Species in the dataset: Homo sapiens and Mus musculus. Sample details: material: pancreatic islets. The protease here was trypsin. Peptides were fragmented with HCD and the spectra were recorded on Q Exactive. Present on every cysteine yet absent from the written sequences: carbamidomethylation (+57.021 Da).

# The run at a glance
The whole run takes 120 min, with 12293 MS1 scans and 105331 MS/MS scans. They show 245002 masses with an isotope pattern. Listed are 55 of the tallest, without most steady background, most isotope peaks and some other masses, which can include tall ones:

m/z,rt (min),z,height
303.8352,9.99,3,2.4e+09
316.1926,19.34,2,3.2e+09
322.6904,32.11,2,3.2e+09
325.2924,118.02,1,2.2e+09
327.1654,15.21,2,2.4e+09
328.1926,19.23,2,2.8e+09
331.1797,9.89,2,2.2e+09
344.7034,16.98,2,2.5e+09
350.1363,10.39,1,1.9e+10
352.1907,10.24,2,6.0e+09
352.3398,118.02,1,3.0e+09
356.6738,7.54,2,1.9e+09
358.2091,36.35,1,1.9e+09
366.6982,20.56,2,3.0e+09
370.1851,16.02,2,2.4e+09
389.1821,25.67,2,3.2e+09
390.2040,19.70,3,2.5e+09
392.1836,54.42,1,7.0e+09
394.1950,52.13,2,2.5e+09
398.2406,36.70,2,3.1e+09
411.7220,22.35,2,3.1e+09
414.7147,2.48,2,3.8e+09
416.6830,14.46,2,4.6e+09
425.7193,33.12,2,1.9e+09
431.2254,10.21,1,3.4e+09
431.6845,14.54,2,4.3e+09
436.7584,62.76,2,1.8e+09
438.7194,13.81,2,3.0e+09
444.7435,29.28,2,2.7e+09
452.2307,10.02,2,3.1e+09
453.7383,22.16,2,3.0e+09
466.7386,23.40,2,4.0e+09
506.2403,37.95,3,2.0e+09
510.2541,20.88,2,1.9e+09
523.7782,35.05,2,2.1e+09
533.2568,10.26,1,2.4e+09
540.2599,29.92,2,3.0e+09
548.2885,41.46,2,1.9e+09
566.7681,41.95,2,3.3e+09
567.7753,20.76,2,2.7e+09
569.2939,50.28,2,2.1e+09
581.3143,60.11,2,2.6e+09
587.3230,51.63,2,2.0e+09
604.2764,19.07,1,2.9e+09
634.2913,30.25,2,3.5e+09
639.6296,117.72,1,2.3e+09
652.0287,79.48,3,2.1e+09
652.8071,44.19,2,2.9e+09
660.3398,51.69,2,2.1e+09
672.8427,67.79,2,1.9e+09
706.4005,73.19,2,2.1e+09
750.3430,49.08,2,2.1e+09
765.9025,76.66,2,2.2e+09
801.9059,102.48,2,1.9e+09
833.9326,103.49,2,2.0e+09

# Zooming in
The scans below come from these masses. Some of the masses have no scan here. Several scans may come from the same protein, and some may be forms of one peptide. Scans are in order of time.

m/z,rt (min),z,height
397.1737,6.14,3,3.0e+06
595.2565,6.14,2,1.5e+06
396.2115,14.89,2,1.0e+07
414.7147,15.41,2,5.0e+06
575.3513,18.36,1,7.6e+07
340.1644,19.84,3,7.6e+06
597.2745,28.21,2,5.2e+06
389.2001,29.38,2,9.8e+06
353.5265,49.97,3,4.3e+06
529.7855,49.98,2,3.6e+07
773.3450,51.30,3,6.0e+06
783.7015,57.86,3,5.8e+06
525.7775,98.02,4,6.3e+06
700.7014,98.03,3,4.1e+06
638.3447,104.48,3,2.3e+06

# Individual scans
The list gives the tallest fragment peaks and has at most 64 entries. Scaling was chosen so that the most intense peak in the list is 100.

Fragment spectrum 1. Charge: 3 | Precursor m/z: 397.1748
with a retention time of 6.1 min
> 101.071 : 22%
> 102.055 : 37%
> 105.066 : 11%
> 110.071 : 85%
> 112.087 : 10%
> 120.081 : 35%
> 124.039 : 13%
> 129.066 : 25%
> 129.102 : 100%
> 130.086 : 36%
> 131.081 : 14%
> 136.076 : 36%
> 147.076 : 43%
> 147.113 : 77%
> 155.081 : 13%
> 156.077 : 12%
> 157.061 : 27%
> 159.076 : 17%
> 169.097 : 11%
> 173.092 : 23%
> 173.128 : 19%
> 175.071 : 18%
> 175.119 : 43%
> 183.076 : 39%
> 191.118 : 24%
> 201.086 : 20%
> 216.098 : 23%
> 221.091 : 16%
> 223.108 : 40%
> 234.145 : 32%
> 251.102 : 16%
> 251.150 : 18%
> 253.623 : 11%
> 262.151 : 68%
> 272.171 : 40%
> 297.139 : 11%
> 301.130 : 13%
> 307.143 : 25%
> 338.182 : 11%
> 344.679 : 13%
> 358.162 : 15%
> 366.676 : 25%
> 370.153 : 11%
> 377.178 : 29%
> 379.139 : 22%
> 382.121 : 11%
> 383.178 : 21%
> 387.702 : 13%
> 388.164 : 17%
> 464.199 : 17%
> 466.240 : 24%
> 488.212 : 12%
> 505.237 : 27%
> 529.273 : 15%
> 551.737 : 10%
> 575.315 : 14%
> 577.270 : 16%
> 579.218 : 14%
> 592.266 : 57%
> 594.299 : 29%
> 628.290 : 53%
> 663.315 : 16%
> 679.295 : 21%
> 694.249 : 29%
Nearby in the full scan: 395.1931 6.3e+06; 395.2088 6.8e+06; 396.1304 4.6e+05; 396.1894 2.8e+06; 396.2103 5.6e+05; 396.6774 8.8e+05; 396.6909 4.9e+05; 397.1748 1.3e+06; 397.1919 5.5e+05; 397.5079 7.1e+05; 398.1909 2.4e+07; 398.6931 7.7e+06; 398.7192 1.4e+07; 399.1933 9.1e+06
Annotated peaks:
y1 +K: 147.11
y2 +C: 307.14
y5 +PSH: 628.29
y6(2+) +H: 383.18
y9(2+) +SSY: 551.74
b2 +SS: 175.07
y1-18: 129.10
y1-17: 130.09
b2-18: 157.06
a2: 147.08
int(SYH-18): 370.15
int(SYH): 388.16
H immonium: 110.07
Y immonium: 136.08
Best candidate: SSSYHPSHCK
Confidence: secure, 99%
From: Isoform 2 of Afadin (AFDN, P55196-1)

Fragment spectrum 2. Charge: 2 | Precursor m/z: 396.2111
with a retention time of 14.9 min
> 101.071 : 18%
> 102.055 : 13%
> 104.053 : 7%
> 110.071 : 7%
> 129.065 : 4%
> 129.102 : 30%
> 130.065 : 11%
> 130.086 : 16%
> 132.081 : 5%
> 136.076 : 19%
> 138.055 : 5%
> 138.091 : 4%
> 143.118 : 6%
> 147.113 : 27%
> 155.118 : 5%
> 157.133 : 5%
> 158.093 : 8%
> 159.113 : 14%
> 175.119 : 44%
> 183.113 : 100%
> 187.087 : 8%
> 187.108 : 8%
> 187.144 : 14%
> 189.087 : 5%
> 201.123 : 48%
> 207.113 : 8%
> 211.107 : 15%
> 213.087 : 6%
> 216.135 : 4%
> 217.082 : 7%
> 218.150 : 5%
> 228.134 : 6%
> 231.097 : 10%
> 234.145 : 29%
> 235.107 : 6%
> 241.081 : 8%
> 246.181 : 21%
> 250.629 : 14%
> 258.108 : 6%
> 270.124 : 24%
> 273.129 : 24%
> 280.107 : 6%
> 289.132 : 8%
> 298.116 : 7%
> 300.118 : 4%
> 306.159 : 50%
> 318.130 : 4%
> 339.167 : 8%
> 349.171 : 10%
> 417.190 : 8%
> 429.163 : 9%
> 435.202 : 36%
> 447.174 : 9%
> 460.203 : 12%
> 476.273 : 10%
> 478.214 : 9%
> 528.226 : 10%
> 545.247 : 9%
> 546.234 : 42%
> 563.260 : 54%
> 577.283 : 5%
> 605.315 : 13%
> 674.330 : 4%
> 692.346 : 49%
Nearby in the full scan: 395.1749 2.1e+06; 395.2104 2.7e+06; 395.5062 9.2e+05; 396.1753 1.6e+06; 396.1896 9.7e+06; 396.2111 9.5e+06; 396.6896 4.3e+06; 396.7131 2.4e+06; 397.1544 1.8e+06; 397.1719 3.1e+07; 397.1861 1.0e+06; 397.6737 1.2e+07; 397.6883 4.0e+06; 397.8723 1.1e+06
Annotated peaks:
y1 +K: 147.11
y2 +V: 246.18
y4 +TE: 476.27
y5 +E: 605.32
y6 +S: 692.35
b2 +VS: 187.11
y1-18: 129.10
y1-17: 130.09
y6-18: 674.33
b5-18: 528.23
a2: 159.11
int(SET-18): 300.12
int(SET): 318.13
int(SETE): 447.17
E immonium: 102.06
Best candidate: VSETEVK
Confidence: secure, 99%
From: Microtubule-associated protein 2 (MAP2, P11137)

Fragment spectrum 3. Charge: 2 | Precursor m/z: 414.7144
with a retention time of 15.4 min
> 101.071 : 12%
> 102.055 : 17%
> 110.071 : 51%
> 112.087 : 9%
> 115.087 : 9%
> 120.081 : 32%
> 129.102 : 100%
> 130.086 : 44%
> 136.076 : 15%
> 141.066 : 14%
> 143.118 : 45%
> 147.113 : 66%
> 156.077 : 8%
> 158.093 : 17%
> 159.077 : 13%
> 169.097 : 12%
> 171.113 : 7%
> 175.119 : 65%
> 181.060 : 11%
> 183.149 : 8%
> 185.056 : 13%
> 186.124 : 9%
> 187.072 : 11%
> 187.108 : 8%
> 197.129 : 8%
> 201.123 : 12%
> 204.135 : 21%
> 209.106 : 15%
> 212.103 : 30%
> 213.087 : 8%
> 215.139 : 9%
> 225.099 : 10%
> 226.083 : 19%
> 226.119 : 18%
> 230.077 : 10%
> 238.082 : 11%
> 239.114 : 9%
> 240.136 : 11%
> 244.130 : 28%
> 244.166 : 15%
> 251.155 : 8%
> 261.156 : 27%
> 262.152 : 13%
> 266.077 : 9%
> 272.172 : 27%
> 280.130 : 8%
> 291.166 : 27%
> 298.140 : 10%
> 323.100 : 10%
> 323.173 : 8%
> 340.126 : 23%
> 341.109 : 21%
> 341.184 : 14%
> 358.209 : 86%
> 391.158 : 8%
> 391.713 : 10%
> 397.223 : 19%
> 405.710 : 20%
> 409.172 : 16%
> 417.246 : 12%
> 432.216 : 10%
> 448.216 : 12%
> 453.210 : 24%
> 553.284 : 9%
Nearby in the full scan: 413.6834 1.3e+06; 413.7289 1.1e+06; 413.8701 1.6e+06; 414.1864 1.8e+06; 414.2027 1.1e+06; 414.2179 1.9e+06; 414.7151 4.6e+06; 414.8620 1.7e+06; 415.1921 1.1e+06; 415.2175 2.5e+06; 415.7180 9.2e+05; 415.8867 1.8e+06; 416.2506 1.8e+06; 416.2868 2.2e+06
Annotated peaks:
y1 +K: 147.11
y2 +N: 261.16
y3 +P: 358.21
y1-18: 129.10
y1-17: 130.09
y2-17: 244.13
y3-17: 341.18
b2-18: 225.10
b2-17: 226.08
b3-18: 340.13
b3-17: 341.11
b4-18: 453.21
a1: 101.07
precursor-18(2+): 405.71
Best candidate: QNDIPNK
Confidence: probable, 85%
From: Isoform 4 of E3 ubiquitin-protein ligase NEDD4 (NEDD4, P46934-4) (or a close relative)

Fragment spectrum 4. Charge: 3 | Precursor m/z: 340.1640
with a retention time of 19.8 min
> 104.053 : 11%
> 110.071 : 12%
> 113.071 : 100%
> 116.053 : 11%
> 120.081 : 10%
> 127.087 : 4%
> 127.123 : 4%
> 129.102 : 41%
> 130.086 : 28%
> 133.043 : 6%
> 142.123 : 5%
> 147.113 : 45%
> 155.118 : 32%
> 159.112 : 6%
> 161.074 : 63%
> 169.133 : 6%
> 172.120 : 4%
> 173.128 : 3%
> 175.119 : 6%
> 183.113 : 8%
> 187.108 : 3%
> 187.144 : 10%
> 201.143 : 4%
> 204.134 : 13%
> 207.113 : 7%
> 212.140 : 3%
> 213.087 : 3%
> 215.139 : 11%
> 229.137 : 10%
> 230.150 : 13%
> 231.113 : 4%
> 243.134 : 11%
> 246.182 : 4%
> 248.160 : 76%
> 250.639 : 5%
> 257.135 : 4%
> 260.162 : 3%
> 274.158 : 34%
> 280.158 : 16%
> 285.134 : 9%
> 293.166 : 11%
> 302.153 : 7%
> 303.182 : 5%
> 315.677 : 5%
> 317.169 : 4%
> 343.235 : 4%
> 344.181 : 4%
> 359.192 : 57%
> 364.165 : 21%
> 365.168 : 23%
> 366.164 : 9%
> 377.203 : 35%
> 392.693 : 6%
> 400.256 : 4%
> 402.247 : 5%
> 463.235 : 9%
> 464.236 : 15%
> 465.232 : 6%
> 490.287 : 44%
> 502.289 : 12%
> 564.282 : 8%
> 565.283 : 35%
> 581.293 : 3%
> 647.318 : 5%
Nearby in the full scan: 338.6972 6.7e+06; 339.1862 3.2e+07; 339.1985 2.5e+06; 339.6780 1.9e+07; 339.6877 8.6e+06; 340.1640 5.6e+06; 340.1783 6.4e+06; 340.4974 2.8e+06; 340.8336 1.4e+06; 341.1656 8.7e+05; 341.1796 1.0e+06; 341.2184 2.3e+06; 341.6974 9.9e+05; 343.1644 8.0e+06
Annotated peaks:
y1 +K: 147.11
y2 +V: 246.18
y3 +P: 343.24
y3(2+): 172.12
y4 +G: 400.26
y6 +CS: 647.32
y7(2+) +H: 392.69
y1-18: 129.10
y1-17: 130.09
a2: 207.11
H immonium: 110.07
F immonium: 120.08
C(cam) immonium: 133.04
Best candidate: SFHCSGPVK
Confidence: probable, 90%
From: Transmembrane protein 87B (TMEM87B, Q96K49)

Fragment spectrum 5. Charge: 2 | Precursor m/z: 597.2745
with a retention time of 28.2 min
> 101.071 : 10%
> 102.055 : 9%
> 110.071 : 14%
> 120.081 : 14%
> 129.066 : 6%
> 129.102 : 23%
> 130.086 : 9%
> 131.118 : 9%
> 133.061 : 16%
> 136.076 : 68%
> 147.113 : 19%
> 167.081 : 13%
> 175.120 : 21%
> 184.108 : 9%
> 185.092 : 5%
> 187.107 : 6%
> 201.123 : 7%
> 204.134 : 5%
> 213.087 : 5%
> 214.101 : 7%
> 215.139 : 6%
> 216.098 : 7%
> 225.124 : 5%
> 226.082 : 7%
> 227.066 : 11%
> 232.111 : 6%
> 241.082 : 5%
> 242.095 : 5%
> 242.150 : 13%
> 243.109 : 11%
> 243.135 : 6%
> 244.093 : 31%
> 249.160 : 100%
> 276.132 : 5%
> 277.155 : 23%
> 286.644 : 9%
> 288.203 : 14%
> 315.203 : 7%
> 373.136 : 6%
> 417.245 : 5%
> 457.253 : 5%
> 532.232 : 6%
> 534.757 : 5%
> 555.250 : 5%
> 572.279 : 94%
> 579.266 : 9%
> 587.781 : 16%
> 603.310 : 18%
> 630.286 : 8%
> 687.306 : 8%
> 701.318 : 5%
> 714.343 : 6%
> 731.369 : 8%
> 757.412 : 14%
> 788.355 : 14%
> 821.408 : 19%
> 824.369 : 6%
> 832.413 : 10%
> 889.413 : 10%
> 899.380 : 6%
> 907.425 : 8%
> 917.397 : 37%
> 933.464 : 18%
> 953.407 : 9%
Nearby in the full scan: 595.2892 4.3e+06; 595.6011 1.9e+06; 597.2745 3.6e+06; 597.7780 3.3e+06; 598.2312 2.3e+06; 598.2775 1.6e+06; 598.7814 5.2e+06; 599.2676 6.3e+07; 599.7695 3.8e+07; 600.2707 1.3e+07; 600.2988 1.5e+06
Annotated peaks:
y1 +K: 147.11
y7: 821.41
b2 +DQ: 244.09
b3 +E: 373.14
y1-18: 129.10
y1-17: 130.09
y7-64: 757.41
b2-18: 226.08
b2-17: 227.07
a2: 216.10
Q immonium: 101.07
E immonium: 102.06
Best candidate: DQEPTTDM[+15.9949]LK
Confidence: probable, 90%
From: Microtubule-associated protein 2 (MAP2, P11137)

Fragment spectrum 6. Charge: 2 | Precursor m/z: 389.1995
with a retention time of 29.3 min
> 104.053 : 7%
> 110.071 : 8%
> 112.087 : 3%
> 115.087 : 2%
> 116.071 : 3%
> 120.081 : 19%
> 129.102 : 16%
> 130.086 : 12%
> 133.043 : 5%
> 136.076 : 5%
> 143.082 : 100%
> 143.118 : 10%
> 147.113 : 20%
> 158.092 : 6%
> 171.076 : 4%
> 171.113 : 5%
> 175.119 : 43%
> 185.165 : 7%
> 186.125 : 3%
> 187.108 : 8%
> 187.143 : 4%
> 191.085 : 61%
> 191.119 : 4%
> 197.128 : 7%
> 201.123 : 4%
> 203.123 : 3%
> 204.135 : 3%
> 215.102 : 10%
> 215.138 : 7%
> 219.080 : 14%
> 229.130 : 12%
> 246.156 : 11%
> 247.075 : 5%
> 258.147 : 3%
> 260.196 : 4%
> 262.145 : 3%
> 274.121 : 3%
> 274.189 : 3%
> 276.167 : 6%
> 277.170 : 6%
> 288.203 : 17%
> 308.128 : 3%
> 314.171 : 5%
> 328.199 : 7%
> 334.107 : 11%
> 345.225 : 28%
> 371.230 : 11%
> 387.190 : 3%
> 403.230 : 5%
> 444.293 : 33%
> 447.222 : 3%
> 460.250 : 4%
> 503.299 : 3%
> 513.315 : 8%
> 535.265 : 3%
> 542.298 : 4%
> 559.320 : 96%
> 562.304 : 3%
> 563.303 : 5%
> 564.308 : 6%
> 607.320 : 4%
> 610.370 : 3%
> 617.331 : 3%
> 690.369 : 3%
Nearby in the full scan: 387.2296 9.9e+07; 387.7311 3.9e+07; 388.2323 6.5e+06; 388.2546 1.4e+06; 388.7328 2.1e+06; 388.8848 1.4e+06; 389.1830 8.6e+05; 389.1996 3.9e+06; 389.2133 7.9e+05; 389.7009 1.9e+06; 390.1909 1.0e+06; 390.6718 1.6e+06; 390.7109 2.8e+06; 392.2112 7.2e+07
Annotated peaks:
y1 +R: 175.12
y2 +A: 246.16
y3 +V: 345.23
y4 +V: 444.29
y5 +D: 559.32
b2 +SM: 219.08
b3 +D: 334.11
y1-17: 158.09
y2-17: 229.13
y3-17: 328.20
y5-17: 542.30
a2: 191.09
int(VA-28): 143.12
int(VA): 171.11
int(DV-28): 187.11
int(DV): 215.10
int(MD): 247.08
int(DVV): 314.17
M immonium: 104.05
R-17 immonium: 112.09
Best candidate: SMDVVAR
Confidence: secure, 99%
From: Transmembrane protein 87B (TMEM87B, Q96K49)

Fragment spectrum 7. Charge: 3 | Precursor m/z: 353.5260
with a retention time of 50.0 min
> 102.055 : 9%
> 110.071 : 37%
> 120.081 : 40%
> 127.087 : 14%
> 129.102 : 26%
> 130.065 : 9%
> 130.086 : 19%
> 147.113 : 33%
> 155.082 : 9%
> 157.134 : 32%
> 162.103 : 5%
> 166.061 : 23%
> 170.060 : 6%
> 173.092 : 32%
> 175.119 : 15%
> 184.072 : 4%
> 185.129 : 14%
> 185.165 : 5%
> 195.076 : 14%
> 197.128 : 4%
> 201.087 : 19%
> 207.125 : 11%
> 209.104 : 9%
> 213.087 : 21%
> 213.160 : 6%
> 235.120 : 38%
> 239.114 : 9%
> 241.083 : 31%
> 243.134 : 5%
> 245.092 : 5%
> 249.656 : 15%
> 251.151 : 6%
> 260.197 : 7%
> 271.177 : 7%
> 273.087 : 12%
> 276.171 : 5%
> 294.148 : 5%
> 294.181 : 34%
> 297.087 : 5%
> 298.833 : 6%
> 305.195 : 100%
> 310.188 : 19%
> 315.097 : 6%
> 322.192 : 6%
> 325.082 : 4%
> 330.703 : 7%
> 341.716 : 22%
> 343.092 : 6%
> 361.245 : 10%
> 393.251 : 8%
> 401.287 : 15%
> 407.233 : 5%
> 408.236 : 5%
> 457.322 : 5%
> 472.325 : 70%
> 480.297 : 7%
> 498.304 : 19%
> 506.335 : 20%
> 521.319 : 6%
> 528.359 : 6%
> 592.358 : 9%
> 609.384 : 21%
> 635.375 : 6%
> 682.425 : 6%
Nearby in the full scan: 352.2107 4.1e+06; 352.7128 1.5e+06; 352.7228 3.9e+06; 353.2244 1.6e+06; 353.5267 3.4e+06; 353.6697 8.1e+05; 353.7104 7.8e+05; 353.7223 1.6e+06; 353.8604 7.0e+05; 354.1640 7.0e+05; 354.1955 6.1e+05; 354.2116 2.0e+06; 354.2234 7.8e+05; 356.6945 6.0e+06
Annotated peaks:
y1 +K: 147.11
y2 +L: 260.20
y3 +T: 361.25
y4 +H: 498.30
y4(2+): 249.66
y6 +AI: 682.43
y6(2+): 341.72
y1-18: 129.10
y1-17: 130.09
y4-18: 480.30
H immonium: 110.07
F immonium: 120.08
Best candidate: NDFAIHTLK
Confidence: secure, 99%
From: T-cell immunomodulatory protein (ITFG1, Q8TB96)

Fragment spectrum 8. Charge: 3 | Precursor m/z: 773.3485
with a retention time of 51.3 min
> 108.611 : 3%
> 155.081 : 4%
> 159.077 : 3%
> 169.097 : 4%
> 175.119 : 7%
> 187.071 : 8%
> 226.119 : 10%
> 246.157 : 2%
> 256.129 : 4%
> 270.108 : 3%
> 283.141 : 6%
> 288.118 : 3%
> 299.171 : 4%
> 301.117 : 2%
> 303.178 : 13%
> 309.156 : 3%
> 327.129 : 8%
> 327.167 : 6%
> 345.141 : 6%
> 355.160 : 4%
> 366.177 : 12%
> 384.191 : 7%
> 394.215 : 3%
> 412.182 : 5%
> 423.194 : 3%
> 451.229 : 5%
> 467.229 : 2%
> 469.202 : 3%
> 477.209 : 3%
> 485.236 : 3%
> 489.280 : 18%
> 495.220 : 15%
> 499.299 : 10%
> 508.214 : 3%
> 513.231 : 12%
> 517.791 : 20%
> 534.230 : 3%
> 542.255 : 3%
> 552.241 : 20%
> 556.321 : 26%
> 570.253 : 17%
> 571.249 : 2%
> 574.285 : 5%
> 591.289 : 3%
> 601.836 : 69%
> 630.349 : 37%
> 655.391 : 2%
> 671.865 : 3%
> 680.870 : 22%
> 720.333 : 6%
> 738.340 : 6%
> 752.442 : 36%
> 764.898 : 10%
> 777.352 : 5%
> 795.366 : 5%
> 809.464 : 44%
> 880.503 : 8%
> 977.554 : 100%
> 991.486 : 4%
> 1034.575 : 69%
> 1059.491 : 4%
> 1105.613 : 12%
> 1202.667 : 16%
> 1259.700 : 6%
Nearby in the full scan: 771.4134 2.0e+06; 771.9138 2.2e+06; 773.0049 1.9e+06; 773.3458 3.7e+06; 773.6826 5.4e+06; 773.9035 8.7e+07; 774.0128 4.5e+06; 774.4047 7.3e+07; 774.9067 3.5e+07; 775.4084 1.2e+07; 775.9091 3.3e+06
Annotated peaks:
y5: 574.29
y10: 1059.49
Best candidate: MEFHDQQELTPSTAEPSDQK
Confidence: uncertain, 45%
Other candidates: PASAENPWLTEYM[+15.9949]RCYSAR [outside chance, 25%]
From: Microtubule-associated protein 2 (MAP2, P11137), if the peptide is right
Another precursor seems to contribute: GETGPAGPAGPVGPVGAR (2+), giving y1 175.12, b2 187.07, y2 246.16, b3 288.12, y3 303.18, b4 345.14, y5 499.30, b6 513.23, y6 556.32, b7 570.25, y7 655.39, b9 738.34, y8 752.44, b10 795.37, y9 809.46, y10 880.50, y11 977.55, b12 991.49, y12 1034.58, y13 1105.61, y14 1202.67

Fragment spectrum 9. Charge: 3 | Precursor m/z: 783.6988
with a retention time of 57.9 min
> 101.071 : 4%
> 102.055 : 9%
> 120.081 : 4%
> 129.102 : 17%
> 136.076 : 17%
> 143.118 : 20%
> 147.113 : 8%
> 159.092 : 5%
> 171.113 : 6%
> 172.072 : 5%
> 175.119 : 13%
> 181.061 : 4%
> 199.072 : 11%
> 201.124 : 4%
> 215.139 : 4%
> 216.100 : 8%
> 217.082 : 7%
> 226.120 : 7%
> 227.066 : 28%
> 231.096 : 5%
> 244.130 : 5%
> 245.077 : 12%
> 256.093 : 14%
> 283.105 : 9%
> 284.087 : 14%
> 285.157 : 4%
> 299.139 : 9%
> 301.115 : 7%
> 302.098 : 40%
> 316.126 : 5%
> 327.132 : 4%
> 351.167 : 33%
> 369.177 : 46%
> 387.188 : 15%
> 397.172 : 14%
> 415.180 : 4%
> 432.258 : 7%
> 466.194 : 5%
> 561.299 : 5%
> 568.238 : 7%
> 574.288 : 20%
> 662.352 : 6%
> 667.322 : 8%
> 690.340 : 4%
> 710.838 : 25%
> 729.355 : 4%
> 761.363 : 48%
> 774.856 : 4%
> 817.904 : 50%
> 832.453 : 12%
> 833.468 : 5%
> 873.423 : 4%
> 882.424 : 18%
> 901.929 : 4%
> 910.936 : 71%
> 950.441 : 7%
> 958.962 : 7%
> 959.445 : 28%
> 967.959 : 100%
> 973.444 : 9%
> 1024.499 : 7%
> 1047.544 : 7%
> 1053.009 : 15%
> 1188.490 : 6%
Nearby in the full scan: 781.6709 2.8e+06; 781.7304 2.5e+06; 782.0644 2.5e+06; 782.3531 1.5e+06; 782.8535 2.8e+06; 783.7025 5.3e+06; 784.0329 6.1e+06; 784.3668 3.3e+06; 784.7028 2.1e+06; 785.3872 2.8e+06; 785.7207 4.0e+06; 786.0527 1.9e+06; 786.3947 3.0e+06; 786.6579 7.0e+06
Annotated peaks:
y1 +R: 175.12
y4 +VSA: 432.26
y5 +E: 561.30
y6 +E: 690.34
y10(2+): 574.29
y12(2+) +AD: 667.32
y13(2+) +S: 710.84
y14(2+) +T: 761.36
y15(2+) +L: 817.90
y16(2+) +E: 882.42
y17(2+) +G: 910.94
y18(2+) +N: 967.96
y19(2+) +I: 1024.50
y20(2+) +G: 1053.01
b2 +EN[+0.9840]: 245.08
b3 +G: 302.10
b4 +I: 415.18
y16-18(2+): 873.42
y17-18(2+): 901.93
y18-17(2+): 959.45
b2-18: 227.07
b3-18: 284.09
b4-18: 397.17
b6-18: 568.24
a1: 102.06
a2: 217.08
a4: 387.19
int(GI-28): 143.12
int(GI): 171.11
int(NG): 172.07
int(LT): 215.14
int(ET): 231.10
int(NGE-18): 283.11
int(GIN): 285.16
int(NGE): 301.12
Best candidate: EN[+0.9840]GINGELTSADRETAEEVSAR
Confidence: probable, 95%
From: Microtubule-associated protein 2 (MAP2, P11137)

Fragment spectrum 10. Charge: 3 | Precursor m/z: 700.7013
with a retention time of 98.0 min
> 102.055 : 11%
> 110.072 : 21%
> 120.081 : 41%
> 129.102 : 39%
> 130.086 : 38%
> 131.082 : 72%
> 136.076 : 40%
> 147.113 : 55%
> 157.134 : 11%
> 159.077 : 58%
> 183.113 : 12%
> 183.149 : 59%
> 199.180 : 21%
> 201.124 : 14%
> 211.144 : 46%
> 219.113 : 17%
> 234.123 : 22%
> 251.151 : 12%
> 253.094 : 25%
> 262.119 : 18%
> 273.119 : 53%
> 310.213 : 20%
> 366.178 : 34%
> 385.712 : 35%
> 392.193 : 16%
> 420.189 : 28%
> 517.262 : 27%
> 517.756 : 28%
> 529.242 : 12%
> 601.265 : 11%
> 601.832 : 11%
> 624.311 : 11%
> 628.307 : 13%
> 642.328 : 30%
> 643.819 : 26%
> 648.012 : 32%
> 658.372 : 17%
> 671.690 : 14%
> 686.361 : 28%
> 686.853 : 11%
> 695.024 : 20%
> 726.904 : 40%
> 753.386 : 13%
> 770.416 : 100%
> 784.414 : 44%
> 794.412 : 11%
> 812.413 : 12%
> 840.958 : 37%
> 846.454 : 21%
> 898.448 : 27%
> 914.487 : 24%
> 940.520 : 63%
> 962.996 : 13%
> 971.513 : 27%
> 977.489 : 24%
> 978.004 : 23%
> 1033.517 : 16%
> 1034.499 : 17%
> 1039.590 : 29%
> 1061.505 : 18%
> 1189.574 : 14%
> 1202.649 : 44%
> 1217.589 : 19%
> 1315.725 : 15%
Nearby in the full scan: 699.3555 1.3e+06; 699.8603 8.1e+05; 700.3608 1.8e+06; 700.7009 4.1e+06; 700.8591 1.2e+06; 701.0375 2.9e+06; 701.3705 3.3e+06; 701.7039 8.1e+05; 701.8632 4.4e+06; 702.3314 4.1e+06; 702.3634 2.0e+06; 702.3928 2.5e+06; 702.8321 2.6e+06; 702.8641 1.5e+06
Annotated peaks:
y1 +K: 147.11
y5: 517.26
y7 +PR: 770.42
y7(2+): 385.71
y9 +GI: 940.52
y10 +V: 1039.59
y11 +Y: 1202.65
y11(2+): 601.83
y12 +L: 1315.73
y12(2+): 658.37
y13(2+) +H: 726.90
y14(2+) +D: 784.41
y16(2+) +FL: 914.49
y17(2+) +N: 971.51
y17(3+): 648.01
y18(3+) +A: 671.69
b2 +SA: 159.08
b3 +N: 273.12
b4 +F: 420.19
b8: 898.45
b9 +Y: 1061.51
b11 +VG: 1217.59
b18(2+): 977.49
y1-18: 129.10
y1-17: 130.09
y7-17: 753.39
y17-17(2+): 963.00
a2: 131.08
a4: 392.19
a9: 1033.52
precursor-17(3+): 695.02
int(IP-28): 183.15
int(IP): 211.14
int(NF-28): 234.12
int(HL): 251.15
int(DH): 253.09
int(NF): 262.12
int(LDH): 366.18
int(DHLY): 529.24
int(PRPSGE): 624.31
E immonium: 102.06
H immonium: 110.07
F immonium: 120.08
Y immonium: 136.08
Best candidate: SANFLDHLYVGIPRPSGEK
Confidence: secure, 99%
From: T-cell immunomodulatory protein (ITFG1, Q8TB96)

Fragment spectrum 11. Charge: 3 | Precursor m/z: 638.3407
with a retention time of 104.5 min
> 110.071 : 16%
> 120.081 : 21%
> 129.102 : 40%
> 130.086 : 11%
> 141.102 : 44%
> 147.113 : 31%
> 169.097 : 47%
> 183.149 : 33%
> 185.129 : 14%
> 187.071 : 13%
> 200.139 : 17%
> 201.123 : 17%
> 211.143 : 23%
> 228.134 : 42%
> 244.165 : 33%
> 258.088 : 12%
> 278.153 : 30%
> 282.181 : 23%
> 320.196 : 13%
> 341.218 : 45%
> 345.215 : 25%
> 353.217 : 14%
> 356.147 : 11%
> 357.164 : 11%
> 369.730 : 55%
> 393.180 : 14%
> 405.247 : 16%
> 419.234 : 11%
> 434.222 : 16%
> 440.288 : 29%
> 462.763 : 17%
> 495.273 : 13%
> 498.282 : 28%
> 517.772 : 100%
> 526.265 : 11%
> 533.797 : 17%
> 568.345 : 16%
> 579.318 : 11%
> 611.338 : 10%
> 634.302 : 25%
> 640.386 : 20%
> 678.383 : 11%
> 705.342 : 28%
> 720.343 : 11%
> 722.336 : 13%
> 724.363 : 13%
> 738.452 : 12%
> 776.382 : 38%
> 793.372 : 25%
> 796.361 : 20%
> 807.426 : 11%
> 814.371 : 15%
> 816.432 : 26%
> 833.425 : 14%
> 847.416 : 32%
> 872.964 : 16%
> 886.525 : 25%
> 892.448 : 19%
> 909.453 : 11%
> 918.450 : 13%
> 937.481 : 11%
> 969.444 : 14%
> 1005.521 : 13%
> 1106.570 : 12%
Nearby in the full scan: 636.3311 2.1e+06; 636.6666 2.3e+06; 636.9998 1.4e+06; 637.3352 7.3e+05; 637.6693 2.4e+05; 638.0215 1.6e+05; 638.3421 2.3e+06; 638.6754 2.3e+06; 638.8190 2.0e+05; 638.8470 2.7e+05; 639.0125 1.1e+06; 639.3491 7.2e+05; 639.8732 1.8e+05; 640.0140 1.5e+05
Annotated peaks:
y1 +K: 147.11
y2 +M: 278.15
y3 +D: 393.18
y6 +SLE: 722.34
y7 +A: 793.37
y8 +V: 892.45
y9 +L: 1005.52
y10 +T: 1106.57
y13(2+) +FGH: 724.36
y15(2+) +AL: 816.43
y16(2+) +L: 872.96
b2 +AP: 169.10
b3 +L: 282.18
b4 +A: 353.22
y1-18: 129.10
y1-17: 130.09
y15-18(2+): 807.43
a2: 141.10
H immonium: 110.07
F immonium: 120.08
Best candidate: APLALFGHTLVASLEDMK
Confidence: probable, 90%
From: Microtubule-associated protein 2 (MAP2, P11137)
Another precursor seems to contribute: HLMLPDFDLLEDIESK (3+), giving b4 495.27, y6 720.34, y7 833.43, b8 969.44

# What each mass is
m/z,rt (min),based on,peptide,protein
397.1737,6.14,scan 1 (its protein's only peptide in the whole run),SSSYHPSHCK,AFDN (rests on one peptide)
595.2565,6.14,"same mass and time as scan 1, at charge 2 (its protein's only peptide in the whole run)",SSSYHPSHCK,AFDN (rests on one peptide)
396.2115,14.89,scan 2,VSETEVK,MAP2
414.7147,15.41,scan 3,QNDIPNK,NEDD4 (or a close relative)
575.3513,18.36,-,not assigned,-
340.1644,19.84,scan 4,SFHCSGPVK,TMEM87B
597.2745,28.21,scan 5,DQEPTTDM[+15.9949]LK,MAP2
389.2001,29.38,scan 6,SMDVVAR,TMEM87B
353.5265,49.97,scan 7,NDFAIHTLK,ITFG1
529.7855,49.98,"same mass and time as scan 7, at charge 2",NDFAIHTLK,ITFG1
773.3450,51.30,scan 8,MEFHDQQELTPSTAEPSDQK (only a guess),"MAP2, if the peptide is right"
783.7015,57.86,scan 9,EN[+0.9840]GINGELTSADRETAEEVSAR,MAP2
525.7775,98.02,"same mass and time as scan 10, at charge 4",SANFLDHLYVGIPRPSGEK,ITFG1
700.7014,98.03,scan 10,SANFLDHLYVGIPRPSGEK,ITFG1
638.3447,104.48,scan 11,APLALFGHTLVASLEDMK,MAP2

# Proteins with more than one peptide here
- Scans 2, 5, 9 and 11: 4 peptides of Microtubule-associated protein 2 (MAP2, P11137). These scans cover residues 72-93, 221-238, 486-495 and 1105-1111 of its 1827 residues. Scan 8 may belong here too.
- Scans 4 and 6: 2 peptides of Transmembrane protein 87B (TMEM87B, Q96K49). These scans cover residues 78-86 and 166-172 of its 555 residues.
- Scans 7 and 10: 2 peptides of T-cell immunomodulatory protein (ITFG1, Q8TB96). These scans cover residues 422-430 and 508-526 of its 612 residues.